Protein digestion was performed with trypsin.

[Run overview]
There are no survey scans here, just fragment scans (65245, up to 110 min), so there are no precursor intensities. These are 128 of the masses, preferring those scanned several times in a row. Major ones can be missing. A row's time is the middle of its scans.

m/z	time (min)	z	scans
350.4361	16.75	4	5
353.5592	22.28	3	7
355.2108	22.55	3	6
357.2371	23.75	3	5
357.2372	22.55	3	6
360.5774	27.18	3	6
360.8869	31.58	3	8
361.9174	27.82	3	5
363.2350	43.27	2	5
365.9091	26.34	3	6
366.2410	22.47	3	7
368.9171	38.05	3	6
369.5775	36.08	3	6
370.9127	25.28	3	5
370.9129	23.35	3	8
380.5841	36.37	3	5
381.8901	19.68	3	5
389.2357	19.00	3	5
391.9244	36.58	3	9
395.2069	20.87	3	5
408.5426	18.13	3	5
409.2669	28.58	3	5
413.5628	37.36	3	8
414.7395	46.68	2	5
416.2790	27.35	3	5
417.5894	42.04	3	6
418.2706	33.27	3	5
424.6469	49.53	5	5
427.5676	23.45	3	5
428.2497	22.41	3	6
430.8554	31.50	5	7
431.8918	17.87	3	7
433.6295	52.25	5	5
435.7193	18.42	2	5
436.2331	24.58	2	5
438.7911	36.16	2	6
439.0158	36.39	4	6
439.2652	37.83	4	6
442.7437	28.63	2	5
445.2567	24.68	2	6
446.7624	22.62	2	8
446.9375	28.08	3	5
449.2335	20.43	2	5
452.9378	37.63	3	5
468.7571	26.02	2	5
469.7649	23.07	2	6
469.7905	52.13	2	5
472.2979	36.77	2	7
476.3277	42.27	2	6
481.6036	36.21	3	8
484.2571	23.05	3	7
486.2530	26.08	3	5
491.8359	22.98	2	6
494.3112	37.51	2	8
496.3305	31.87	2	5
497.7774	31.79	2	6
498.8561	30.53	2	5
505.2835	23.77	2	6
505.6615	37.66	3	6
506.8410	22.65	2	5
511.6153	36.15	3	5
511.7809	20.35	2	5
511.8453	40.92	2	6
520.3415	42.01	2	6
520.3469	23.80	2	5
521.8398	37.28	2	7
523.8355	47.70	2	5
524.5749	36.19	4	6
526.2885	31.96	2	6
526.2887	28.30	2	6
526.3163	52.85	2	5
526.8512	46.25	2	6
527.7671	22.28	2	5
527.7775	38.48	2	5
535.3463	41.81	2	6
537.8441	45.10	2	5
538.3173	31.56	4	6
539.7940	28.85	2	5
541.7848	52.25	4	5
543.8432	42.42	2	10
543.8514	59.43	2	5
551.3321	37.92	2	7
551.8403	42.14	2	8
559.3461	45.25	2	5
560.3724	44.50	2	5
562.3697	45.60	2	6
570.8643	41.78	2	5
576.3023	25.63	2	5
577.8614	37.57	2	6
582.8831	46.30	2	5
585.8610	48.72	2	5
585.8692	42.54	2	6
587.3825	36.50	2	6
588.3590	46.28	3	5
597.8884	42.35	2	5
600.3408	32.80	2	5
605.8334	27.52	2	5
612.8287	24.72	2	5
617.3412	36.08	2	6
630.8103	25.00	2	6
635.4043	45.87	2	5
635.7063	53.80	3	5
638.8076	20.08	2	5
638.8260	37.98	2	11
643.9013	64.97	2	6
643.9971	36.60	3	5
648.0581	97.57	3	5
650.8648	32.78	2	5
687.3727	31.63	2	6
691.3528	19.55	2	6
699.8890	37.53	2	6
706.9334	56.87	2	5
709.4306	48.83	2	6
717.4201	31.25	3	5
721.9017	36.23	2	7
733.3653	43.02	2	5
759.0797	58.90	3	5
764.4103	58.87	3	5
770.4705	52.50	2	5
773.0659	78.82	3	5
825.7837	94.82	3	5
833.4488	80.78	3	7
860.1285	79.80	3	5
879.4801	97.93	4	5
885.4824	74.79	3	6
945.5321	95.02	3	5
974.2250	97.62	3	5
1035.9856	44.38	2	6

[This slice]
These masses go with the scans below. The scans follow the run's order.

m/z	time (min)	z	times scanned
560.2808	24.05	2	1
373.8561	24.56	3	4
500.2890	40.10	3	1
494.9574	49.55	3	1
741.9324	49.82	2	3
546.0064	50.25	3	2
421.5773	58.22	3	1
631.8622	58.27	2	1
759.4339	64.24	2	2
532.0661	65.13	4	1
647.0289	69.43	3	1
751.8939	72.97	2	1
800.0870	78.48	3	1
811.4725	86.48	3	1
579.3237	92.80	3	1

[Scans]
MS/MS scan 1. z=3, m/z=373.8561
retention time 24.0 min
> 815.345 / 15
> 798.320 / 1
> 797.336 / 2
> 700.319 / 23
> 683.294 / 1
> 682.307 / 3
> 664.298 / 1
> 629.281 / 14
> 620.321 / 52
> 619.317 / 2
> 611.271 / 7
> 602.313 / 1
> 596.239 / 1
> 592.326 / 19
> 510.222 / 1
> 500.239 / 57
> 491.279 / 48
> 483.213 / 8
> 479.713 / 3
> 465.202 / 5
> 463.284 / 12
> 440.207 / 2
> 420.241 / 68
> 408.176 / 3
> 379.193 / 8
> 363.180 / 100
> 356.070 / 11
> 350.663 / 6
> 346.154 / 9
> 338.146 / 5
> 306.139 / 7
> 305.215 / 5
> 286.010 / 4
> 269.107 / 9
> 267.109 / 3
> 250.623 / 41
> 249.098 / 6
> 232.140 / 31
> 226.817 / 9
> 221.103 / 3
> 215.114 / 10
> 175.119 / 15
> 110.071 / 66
Shortlist: {"(+304.21)-DAEHMGR": "99%"}
Annotated peaks: [(363.180, "y3"), (420.241, "b1"), (110.071, "immonium H"), (500.239, "y4"), (620.321, "b3"), (491.279, "b2"), (250.623, "y4++"), (232.140, "y2"), (700.319, "y6"), (592.326, "a3"), (175.119, "y1"), (629.281, "y5"), (463.284, "a2"), (215.114, "y2-NH3"), (269.107, "internal-HM"), (346.154, "y3-NH3"), (483.213, "y4-NH3"), (379.193, "b4++"), (611.271, "y5-H2O"), (306.139, "y5-H2O++"), (350.663, "y6++"), (249.098, "internal-EH-H2O"), (338.146, "internal-AEH"), (305.215, "cleaved tag"), (267.109, "internal-EH"), (682.307, "y6-H2O"), (683.294, "y6-NH3"), (602.313, "b3-H2O")]

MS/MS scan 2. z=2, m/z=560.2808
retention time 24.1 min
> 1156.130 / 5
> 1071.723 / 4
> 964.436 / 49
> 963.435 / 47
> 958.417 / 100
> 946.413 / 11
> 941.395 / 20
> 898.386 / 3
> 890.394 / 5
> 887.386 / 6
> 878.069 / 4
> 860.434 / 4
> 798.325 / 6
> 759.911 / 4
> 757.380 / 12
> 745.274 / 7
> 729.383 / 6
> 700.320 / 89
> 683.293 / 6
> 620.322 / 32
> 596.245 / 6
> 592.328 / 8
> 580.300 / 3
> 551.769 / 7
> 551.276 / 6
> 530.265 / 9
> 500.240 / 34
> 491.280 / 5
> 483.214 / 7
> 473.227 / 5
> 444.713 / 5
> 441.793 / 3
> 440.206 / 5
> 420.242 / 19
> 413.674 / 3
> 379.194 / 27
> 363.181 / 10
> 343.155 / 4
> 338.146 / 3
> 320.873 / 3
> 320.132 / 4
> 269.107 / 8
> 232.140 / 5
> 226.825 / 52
The same neutral mass as scan 1, at another charge and at about the same time. The peaks in common include scan 1's b1, b2, b3, b4++, y2, y3, y4 and y6.
Shortlist: {"(+304.21)-DAEHMGR": "99%"}
Annotated peaks: [(700.320, "y6"), (500.240, "y4"), (620.322, "b3"), (379.194, "b4++"), (420.242, "b1"), (757.380, "b4"), (363.181, "y3"), (269.107, "internal-HM"), (592.328, "a3"), (551.769, "prec-NH3++"), (483.214, "y4-NH3"), (729.383, "a4"), (683.293, "y6-NH3"), (551.276, "prec-H2O++"), (444.713, "b5++"), (491.280, "b2"), (232.140, "y2"), (473.227, "b6++"), (338.146, "internal-AEH")]

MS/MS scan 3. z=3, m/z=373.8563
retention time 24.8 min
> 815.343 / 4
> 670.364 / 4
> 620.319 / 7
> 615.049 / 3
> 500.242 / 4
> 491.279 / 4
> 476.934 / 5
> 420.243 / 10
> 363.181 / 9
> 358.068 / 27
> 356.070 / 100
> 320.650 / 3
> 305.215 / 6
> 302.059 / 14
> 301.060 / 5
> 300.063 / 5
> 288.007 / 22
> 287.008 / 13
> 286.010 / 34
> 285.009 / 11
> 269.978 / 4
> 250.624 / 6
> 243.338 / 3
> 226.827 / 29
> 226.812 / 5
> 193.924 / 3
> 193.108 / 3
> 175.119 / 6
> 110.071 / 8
Same neutral mass as scan 2, at another charge. Recurring here: that scan's b1, b2, b3, y3 and y4.
Shortlist: {"(+304.21)-DAEHMGR": "99%"}
Annotated peaks: [(420.243, "b1"), (363.181, "y3"), (110.071, "immonium H"), (620.319, "b3"), (305.215, "cleaved tag"), (250.624, "y4++"), (175.119, "y1"), (491.279, "b2"), (500.242, "y4")]

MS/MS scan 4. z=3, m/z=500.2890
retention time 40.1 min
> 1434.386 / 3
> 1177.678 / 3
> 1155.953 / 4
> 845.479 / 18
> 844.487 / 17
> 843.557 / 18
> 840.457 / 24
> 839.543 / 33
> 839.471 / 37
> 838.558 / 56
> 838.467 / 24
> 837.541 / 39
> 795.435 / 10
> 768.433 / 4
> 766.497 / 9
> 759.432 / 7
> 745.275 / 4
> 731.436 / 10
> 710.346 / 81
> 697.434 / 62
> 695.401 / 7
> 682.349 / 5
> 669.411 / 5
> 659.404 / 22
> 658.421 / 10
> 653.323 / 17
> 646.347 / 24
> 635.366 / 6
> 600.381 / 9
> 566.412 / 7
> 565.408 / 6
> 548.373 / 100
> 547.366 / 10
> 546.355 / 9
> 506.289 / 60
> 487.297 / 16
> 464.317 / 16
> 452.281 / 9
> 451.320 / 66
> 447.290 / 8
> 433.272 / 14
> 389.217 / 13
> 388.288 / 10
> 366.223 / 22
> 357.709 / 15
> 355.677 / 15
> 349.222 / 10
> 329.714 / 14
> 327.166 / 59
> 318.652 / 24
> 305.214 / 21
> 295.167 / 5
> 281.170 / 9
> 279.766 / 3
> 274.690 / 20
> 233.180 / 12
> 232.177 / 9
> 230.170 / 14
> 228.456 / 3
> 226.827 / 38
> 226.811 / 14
Shortlist: {"(+304.21)-SNM(+15.99)GIQPK(+304.21)": "99%"}
Annotated peaks: [(548.373, "y2"), (710.346, "b4"), (451.320, "y1"), (506.289, "b2"), (646.347, "b4-CH4SO"), (659.404, "y3-NH3"), (305.214, "cleaved tag"), (274.690, "y2++"), (653.323, "b3"), (658.421, "y3-H2O"), (759.432, "b5-CH4SO"), (682.349, "a4")]

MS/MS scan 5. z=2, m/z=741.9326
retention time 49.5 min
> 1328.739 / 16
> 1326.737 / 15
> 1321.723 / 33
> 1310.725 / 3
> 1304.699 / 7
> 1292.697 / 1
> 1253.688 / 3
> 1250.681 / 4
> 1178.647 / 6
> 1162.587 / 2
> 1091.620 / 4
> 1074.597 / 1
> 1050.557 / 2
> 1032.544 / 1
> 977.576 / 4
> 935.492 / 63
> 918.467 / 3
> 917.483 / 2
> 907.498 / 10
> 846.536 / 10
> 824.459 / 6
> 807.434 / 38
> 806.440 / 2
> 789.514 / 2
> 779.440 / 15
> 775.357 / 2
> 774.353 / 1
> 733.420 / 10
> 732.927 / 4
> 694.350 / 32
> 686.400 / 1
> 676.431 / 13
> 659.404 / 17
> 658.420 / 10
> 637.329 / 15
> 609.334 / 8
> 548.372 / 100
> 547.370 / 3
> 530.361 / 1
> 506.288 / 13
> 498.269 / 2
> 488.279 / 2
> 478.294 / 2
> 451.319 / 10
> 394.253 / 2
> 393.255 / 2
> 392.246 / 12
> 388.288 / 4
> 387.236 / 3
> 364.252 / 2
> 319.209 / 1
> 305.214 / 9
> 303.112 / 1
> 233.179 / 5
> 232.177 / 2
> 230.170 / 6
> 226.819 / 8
Against scan 4, this peptide measures about 15.99 Da lighter. Recurring here: that scan's b2, y1 and y2. Moved by the same mass: scan 4's b3 to 637.329, b4 to 694.350.
Shortlist: {"(+304.21)-SNMGIQPK(+304.21)": "99%"}
Annotated peaks: [(548.372, "y2"), (935.492, "b6"), (807.434, "b5"), (694.350, "b4"), (659.404, "y3-NH3"), (779.440, "a5"), (637.329, "b3"), (506.288, "b2"), (676.431, "y3"), (392.246, "b1"), (733.420, "prec-NH3++"), (451.319, "y1"), (846.536, "y5"), (907.498, "a6"), (658.420, "y3-H2O"), (305.214, "cleaved tag"), (609.334, "a3"), (977.576, "y6"), (1091.620, "y7"), (732.927, "prec-H2O++"), (918.467, "b6-NH3"), (789.514, "y4"), (917.483, "b6-H2O"), (364.252, "a1"), (488.279, "b2-H2O"), (478.294, "a2"), (1032.544, "b7"), (1074.597, "y7-NH3"), (303.112, "internal-NMG"), (530.361, "y2-H2O")]

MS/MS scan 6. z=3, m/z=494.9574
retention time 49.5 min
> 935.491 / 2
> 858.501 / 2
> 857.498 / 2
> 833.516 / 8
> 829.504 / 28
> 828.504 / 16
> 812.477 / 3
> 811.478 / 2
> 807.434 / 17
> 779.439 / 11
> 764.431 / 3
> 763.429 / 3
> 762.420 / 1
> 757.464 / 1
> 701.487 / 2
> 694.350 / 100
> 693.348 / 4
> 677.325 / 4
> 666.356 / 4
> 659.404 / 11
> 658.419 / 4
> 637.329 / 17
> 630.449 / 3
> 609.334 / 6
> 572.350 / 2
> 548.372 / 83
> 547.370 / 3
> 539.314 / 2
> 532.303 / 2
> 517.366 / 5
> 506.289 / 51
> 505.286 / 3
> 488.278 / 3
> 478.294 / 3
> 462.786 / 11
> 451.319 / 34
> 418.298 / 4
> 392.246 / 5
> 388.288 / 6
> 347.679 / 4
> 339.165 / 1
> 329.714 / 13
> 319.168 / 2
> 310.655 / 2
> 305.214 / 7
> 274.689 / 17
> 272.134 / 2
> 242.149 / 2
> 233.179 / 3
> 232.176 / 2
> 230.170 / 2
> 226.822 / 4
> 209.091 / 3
Same neutral mass as scan 5, at another charge and at about the same time. Shared peaks include that scan's b1, b2, b3, b4, b5, b6, y1 and y2.
Shortlist: {"(+304.21)-SNMGIQPK(+304.21)": "99%"}
Annotated peaks: [(694.350, "b4"), (548.372, "y2"), (506.289, "b2"), (451.319, "y1"), (829.504, "y5-NH3"), (274.689, "y2++"), (807.434, "b5"), (637.329, "b3"), (659.404, "y3-NH3"), (779.439, "a5"), (305.214, "cleaved tag"), (609.334, "a3"), (392.246, "b1"), (666.356, "a4"), (677.325, "b4-NH3"), (658.419, "y3-H2O"), (478.294, "a2"), (488.278, "b2-H2O"), (935.491, "b6"), (242.149, "internal-IQ")]

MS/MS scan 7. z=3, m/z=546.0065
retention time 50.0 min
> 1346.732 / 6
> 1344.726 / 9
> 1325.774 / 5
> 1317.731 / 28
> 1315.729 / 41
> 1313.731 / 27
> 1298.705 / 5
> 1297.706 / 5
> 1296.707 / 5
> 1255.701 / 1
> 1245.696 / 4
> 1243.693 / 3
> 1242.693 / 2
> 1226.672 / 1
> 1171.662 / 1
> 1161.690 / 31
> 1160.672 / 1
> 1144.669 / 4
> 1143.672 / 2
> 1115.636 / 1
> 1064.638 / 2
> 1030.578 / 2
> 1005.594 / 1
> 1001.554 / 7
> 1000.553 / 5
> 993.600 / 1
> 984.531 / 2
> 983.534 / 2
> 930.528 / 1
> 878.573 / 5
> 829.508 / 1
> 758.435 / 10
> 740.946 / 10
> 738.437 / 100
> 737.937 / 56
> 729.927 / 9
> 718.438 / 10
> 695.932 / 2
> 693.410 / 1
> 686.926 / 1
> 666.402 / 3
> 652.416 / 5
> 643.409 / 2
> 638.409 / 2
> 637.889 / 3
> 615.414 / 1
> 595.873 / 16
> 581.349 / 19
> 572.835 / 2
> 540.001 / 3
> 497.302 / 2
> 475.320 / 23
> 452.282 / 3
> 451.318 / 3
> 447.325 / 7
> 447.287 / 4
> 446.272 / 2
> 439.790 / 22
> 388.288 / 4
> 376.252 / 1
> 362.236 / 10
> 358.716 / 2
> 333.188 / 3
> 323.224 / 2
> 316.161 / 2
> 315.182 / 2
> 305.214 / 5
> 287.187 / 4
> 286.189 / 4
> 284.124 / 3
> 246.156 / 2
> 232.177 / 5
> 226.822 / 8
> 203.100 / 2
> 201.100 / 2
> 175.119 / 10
Shortlist: {"(+304.21)-GIPADK(+304.21)ISAR": "99%"}
Annotated peaks: [(1161.690, "y8"), (475.320, "b2"), (439.790, "y5++"), (581.349, "y8++"), (595.873, "b6++"), (362.236, "b1"), (758.435, "b5"), (175.119, "y1"), (447.325, "a2"), (652.416, "b7++"), (305.214, "cleaved tag"), (878.573, "y5"), (1144.669, "y8-NH3"), (284.124, "internal-PAD"), (637.889, "y9++"), (333.188, "y3"), (540.001, "prec-H2O+++"), (316.161, "y3-NH3"), (695.932, "b8++"), (643.409, "b4"), (446.272, "y4"), (497.302, "y6++"), (1143.672, "y8-H2O"), (572.835, "y8-NH3++"), (1064.638, "y7"), (246.156, "y2"), (615.414, "a4"), (686.926, "b8-H2O++"), (993.600, "y6"), (829.508, "internal-PADK(+304.21)I")]

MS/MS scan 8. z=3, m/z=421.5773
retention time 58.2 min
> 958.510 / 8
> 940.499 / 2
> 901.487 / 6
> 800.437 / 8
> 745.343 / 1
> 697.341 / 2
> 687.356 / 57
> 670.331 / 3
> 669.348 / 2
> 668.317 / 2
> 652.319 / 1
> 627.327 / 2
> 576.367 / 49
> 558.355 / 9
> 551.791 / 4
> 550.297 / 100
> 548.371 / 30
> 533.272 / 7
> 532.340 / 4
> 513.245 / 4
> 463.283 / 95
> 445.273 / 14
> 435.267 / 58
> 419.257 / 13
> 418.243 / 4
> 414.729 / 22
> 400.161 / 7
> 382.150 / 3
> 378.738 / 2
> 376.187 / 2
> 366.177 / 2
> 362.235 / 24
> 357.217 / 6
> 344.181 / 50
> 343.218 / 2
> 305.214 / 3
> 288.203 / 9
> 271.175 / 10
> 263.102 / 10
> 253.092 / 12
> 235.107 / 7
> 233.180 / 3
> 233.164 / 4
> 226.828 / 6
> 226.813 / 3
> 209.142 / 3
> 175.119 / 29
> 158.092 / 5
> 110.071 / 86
Shortlist: {"(+304.21)-GTLHDFLR": "99%"}
Annotated peaks: [(550.297, "y4"), (463.283, "b2"), (110.071, "immonium H"), (435.267, "y3"), (687.356, "y5"), (344.181, "y5++"), (576.367, "b3"), (548.371, "a3"), (175.119, "y1"), (362.235, "b1"), (414.729, "b5++"), (445.273, "b2-H2O"), (253.092, "internal-HD"), (271.175, "y2-NH3"), (263.102, "internal-DF"), (558.355, "b3-H2O"), (288.203, "y2"), (800.437, "y6"), (400.161, "internal-HDF"), (235.107, "internal-DF-CO"), (533.272, "y4-NH3"), (357.217, "b4++"), (901.487, "y7"), (158.092, "y1-NH3"), (513.245, "internal-LHDF"), (418.243, "y3-NH3"), (305.214, "cleaved tag"), (670.331, "y5-NH3"), (669.348, "y5-H2O"), (366.177, "internal-LHD"), (376.187, "internal-DFL")]

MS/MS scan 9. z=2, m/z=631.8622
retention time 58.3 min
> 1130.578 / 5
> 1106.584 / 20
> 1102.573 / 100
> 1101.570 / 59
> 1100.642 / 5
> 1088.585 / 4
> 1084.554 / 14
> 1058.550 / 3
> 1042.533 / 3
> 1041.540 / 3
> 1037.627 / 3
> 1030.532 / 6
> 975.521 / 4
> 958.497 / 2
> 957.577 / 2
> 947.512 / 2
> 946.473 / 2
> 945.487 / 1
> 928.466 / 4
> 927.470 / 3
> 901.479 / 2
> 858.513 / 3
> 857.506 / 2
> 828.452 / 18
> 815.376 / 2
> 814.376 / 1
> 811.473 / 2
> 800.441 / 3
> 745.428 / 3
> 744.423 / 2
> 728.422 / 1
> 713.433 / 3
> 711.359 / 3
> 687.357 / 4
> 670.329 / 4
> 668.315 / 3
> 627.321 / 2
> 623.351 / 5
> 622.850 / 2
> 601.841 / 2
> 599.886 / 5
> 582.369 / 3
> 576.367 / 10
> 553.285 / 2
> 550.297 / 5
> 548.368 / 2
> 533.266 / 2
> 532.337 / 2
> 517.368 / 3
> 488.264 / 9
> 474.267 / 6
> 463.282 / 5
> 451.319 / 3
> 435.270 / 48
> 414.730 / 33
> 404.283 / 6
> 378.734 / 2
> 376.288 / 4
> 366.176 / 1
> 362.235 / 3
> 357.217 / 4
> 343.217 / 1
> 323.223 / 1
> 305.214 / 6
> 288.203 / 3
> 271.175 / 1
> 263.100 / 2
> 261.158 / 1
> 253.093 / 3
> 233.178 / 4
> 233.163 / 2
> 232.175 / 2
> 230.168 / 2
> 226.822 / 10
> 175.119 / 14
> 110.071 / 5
The same neutral mass as scan 8, at another charge and at about the same time. Shared peaks include that scan's b5++, y1, y2, y3, y4, y5, y6 and y7.
Shortlist: {"(+304.21)-GTLHDFLR": "99%"}
Annotated peaks: [(435.270, "y3"), (414.730, "b5++"), (828.452, "b5"), (175.119, "y1"), (576.367, "b3"), (488.264, "b6++"), (305.214, "cleaved tag"), (463.282, "b2"), (623.351, "prec-NH3++"), (550.297, "y4"), (110.071, "immonium H"), (670.329, "y5-NH3"), (357.217, "b4++"), (687.357, "y5"), (975.521, "b6"), (800.441, "y6"), (713.433, "b4"), (362.235, "b1"), (288.203, "y2"), (548.368, "a3"), (901.479, "y7"), (533.266, "y4-NH3"), (622.850, "prec-H2O++"), (271.175, "y2-NH3"), (366.176, "internal-LHD")]

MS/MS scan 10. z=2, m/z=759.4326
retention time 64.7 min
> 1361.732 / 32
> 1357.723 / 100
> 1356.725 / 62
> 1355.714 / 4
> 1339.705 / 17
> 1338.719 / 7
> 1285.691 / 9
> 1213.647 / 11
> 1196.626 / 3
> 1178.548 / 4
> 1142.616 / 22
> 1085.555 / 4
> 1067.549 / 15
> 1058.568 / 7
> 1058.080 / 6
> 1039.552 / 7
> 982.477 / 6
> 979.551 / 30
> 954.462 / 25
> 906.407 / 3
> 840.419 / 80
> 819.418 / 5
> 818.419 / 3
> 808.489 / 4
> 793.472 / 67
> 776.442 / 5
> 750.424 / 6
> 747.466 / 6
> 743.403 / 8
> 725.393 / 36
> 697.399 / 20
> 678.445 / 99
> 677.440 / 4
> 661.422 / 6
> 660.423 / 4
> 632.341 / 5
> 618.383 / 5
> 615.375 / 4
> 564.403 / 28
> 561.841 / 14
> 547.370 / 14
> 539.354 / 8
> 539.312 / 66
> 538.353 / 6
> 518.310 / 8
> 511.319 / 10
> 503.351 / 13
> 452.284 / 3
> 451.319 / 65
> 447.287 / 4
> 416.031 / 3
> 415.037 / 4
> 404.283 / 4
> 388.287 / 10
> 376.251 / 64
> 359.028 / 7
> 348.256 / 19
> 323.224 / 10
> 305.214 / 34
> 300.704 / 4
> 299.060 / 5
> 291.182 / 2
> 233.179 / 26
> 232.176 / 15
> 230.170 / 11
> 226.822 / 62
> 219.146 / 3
Shortlist: {"(+304.21)-AYWN(+0.98)NLK(+304.21)": "99%"}
Annotated peaks: [(678.445, "y3"), (840.419, "b4"), (793.472, "y4"), (539.312, "b2"), (451.319, "y1"), (376.251, "b1"), (725.393, "b3"), (305.214, "cleaved tag"), (979.551, "y5"), (564.403, "y2"), (954.462, "b5"), (1142.616, "y6"), (697.399, "a3"), (348.256, "a1"), (1067.549, "b6"), (511.319, "a2"), (1039.552, "a6"), (661.422, "y3-NH3"), (750.424, "prec-H2O++"), (776.442, "y4-NH3")]

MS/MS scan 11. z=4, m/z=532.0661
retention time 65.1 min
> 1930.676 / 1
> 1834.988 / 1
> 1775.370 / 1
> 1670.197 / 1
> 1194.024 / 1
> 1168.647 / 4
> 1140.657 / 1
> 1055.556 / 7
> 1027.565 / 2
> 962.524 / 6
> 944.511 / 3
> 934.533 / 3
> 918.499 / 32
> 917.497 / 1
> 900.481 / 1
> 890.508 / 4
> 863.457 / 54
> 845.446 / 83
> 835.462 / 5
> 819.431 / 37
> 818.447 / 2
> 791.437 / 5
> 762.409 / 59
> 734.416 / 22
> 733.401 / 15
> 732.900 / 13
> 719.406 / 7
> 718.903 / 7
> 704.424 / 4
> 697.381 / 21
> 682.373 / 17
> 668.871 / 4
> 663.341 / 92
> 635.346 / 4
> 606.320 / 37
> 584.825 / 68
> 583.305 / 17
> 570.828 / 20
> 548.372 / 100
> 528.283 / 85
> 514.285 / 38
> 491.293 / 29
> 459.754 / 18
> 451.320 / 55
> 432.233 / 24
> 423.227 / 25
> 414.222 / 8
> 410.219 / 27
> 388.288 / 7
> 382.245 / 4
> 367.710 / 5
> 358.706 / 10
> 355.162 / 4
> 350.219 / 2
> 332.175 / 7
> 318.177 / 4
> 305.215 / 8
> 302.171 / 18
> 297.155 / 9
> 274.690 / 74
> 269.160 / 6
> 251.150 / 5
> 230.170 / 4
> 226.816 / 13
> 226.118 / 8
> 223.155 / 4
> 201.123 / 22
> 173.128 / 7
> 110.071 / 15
Shortlist: {"(+304.21)-YDVHVHLPAGAIPK(+304.21)": "99%"}
Annotated peaks: [(548.372, "y2"), (528.283, "b6++"), (274.690, "y2++"), (584.825, "b7++"), (451.320, "y1"), (819.431, "b4"), (918.499, "b5"), (410.219, "b4++"), (697.381, "b10++"), (459.754, "b5++"), (682.373, "b3"), (583.305, "b2"), (733.401, "b11++ M+1"), (110.071, "immonium H"), (732.900, "b11++"), (297.155, "internal-PAGA"), (305.215, "cleaved tag"), (226.118, "internal-PAG"), (1055.556, "b6"), (251.150, "internal-HL"), (791.437, "a4"), (890.508, "a5"), (223.155, "internal-HL-CO"), (668.871, "b9++"), (1168.647, "b7"), (350.219, "internal-VHL"), (1027.565, "a6"), (900.481, "b5-H2O")]

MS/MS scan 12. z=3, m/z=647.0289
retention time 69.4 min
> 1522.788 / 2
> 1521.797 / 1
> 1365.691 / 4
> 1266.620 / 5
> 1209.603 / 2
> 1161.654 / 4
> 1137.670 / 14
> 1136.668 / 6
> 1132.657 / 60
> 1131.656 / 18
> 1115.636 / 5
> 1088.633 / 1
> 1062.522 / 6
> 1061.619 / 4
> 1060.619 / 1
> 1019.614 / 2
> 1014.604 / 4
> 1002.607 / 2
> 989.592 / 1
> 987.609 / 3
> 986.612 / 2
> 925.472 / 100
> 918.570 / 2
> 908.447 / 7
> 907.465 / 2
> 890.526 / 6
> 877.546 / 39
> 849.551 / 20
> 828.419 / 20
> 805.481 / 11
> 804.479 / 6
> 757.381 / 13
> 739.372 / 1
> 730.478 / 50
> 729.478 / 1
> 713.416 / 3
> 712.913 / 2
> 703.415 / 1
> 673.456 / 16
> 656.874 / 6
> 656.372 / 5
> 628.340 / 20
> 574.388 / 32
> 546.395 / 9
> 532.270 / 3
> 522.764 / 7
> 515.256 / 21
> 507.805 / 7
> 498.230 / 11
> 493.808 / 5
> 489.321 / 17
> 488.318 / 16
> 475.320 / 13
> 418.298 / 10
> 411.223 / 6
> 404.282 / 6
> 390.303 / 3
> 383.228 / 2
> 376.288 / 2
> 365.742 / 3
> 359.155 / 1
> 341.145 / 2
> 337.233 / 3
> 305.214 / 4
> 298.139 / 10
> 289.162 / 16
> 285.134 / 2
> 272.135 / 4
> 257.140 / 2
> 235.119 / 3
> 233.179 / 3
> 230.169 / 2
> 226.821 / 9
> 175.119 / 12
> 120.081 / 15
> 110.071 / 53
Shortlist: {"(+304.21)-LGVVGFHPAELPENR": "99%"}
Annotated peaks: [(925.472, "y8"), (110.071, "immonium H"), (730.478, "b5"), (877.546, "b6"), (574.388, "b3"), (515.256, "y4"), (849.551, "a6"), (828.419, "y7"), (628.340, "y5"), (673.456, "b4"), (289.162, "y2"), (120.081, "immonium F"), (757.381, "y6"), (475.320, "b2"), (175.119, "y1"), (498.230, "y4-NH3"), (298.139, "internal-PAE"), (418.298, "b1"), (546.395, "a3"), (507.805, "b7++"), (522.764, "y9-H2O++"), (908.447, "y8-NH3"), (656.874, "b10++ M+1"), (1062.522, "y9"), (411.223, "internal-PAEL"), (656.372, "b10++"), (1266.620, "y11"), (305.214, "cleaved tag"), (1014.604, "b7"), (1365.691, "y12"), (272.135, "y2-NH3"), (235.119, "internal-HP"), (987.609, "a7 M+1"), (390.303, "a1"), (986.612, "a7"), (712.913, "b11++"), (341.145, "internal-PEN"), (285.134, "internal-FH"), (907.465, "y8-H2O"), (257.140, "internal-FH-CO"), (1209.603, "y10"), (739.372, "y6-H2O")]

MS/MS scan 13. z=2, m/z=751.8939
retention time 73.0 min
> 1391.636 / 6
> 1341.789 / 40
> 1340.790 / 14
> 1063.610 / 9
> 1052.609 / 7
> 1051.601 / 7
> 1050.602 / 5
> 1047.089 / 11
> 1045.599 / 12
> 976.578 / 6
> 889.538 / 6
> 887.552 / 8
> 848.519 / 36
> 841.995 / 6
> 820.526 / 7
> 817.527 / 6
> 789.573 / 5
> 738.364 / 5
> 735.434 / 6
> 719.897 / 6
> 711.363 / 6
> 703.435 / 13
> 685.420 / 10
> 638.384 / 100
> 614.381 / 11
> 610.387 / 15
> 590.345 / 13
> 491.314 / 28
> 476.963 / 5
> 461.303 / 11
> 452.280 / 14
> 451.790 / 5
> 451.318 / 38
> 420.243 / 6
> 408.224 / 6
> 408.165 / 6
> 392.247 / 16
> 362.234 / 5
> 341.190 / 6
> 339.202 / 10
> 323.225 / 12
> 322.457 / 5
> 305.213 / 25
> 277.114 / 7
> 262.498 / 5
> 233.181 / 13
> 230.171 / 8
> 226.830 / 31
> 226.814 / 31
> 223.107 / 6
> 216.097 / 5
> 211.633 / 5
Shortlist: {"(+304.21)-SVFPIQSYSGN": "99%"}
Annotated peaks: [(638.384, "b3"), (848.519, "b5"), (491.314, "b2"), (305.213, "cleaved tag"), (392.247, "b1"), (610.387, "a3"), (1045.599, "b7-H2O"), (339.202, "internal-PIQ"), (1063.610, "b7"), (820.526, "a5"), (277.114, "y3"), (735.434, "b4"), (976.578, "b6")]

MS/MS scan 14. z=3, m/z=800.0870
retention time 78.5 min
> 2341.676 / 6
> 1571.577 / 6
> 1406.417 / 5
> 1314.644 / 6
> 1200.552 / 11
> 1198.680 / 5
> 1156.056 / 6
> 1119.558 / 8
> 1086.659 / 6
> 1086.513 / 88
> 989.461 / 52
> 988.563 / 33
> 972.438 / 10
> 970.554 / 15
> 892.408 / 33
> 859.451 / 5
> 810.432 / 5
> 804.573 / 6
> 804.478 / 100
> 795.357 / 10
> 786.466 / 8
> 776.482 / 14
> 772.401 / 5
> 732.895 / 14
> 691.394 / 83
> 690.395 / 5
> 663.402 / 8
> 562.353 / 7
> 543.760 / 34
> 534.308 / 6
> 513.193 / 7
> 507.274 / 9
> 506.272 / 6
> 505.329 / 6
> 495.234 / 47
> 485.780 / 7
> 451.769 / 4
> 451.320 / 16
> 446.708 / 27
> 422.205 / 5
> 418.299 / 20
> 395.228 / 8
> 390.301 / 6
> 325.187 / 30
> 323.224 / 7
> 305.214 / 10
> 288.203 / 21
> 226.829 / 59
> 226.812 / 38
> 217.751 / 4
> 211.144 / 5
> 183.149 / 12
Shortlist: {"(+304.21)-LSGELPSPLNPPPGC(+57.02)AFNAR": "99%"}
Annotated peaks: [(804.478, "b5"), (1086.513, "y10"), (691.394, "b4"), (989.461, "y9"), (495.234, "y9++"), (543.760, "y10++"), (892.408, "y8"), (988.563, "b7"), (325.187, "internal-PLN"), (446.708, "y8++"), (418.299, "b1"), (970.554, "b7-H2O"), (776.482, "a5"), (183.149, "internal-LP-CO"), (1200.552, "y11"), (795.357, "y7"), (305.214, "cleaved tag"), (972.438, "y9-NH3"), (663.402, "a4"), (786.466, "b5-H2O"), (395.228, "internal-LPSP"), (562.353, "b3"), (505.329, "b2"), (390.301, "a1"), (211.144, "internal-LP")]

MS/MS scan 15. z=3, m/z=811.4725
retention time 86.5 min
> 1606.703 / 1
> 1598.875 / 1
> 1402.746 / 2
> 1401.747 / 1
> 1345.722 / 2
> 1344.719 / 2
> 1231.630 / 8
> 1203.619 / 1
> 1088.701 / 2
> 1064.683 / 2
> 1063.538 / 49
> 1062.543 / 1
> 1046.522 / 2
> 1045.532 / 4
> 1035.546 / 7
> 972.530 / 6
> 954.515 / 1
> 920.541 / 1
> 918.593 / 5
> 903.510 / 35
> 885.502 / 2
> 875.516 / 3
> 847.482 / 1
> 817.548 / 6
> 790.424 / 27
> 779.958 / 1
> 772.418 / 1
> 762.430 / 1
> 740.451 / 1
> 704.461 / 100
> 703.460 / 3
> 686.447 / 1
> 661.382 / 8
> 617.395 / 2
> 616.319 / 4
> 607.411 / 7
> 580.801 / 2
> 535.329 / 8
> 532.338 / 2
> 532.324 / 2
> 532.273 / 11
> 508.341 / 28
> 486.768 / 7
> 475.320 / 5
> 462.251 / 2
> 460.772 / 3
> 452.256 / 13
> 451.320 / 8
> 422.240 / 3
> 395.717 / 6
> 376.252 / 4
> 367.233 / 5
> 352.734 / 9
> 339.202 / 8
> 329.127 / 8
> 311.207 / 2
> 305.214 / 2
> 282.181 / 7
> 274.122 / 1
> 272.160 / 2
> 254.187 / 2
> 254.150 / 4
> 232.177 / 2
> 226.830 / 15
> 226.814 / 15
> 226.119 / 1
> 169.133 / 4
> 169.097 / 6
Shortlist: {"(+304.21)-AVGEELC(+57.02)PALGLTIPVGK(+304.21)": "99%"}
Annotated peaks: [(704.461, "y4"), (1063.538, "b7"), (903.510, "b6"), (508.341, "y2"), (790.424, "b5"), (352.734, "y4++"), (329.127, "internal-C(+57.02)PA"), (1231.630, "b9"), (661.382, "b4"), (451.320, "y1"), (339.202, "internal-PALG"), (282.181, "internal-PAL"), (607.411, "y3"), (1035.546, "a7"), (169.097, "internal-PA"), (817.548, "y5"), (475.320, "b2"), (367.233, "internal-IPVG"), (918.593, "y6"), (254.150, "internal-PVG"), (1045.532, "b7-H2O"), (376.252, "b1"), (875.516, "a6"), (1088.701, "y8"), (305.214, "cleaved tag"), (885.502, "b6-H2O"), (1345.722, "b10 M+1"), (1344.719, "b10"), (272.160, "internal-GLT"), (1402.746, "b11 M+1"), (532.338, "b3"), (686.447, "y4-H2O"), (1401.747, "b11"), (274.122, "internal-LC(+57.02)"), (762.430, "a5"), (772.418, "b5-H2O")]

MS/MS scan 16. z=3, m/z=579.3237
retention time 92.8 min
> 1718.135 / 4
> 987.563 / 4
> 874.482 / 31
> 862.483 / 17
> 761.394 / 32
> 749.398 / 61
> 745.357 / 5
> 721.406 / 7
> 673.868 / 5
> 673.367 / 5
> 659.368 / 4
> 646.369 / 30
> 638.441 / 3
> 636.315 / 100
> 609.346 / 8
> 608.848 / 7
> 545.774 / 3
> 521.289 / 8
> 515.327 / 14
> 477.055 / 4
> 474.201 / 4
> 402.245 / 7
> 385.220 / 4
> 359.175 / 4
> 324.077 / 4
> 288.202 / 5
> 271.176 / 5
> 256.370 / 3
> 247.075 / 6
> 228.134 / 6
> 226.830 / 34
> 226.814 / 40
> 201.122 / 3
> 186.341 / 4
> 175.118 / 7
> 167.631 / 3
Shortlist: {"(+304.21)-SEDLILDMLNIR": "99%"}
Annotated peaks: [(636.315, "b3"), (749.398, "b4"), (761.394, "y6"), (874.482, "y7"), (646.369, "y5"), (862.483, "b5"), (515.327, "y4"), (521.289, "b2"), (721.406, "a4"), (175.118, "y1"), (402.245, "y3"), (247.075, "internal-DM"), (228.134, "internal-LN"), (288.202, "y2"), (271.176, "y2-NH3"), (474.201, "internal-DMLN"), (359.175, "internal-MLN"), (987.563, "y8"), (385.220, "y3-NH3")]

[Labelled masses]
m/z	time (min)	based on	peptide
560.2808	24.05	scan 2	(+304.21)-DAEHMGR
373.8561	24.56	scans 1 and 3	(+304.21)-DAEHMGR
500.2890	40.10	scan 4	(+304.21)-SNM(+15.99)GIQPK(+304.21)
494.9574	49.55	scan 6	(+304.21)-SNMGIQPK(+304.21)
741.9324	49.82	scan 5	(+304.21)-SNMGIQPK(+304.21)
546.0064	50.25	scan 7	(+304.21)-GIPADK(+304.21)ISAR
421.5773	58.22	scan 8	(+304.21)-GTLHDFLR
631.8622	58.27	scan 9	(+304.21)-GTLHDFLR
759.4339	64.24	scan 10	(+304.21)-AYWN(+0.98)NLK(+304.21)
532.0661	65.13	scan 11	(+304.21)-YDVHVHLPAGAIPK(+304.21)
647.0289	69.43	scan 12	(+304.21)-LGVVGFHPAELPENR
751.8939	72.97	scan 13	(+304.21)-SVFPIQSYSGN
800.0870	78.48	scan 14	(+304.21)-LSGELPSPLNPPPGC(+57.02)AFNAR
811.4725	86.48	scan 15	(+304.21)-AVGEELC(+57.02)PALGLTIPVGK(+304.21)
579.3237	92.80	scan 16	(+304.21)-SEDLILDMLNIR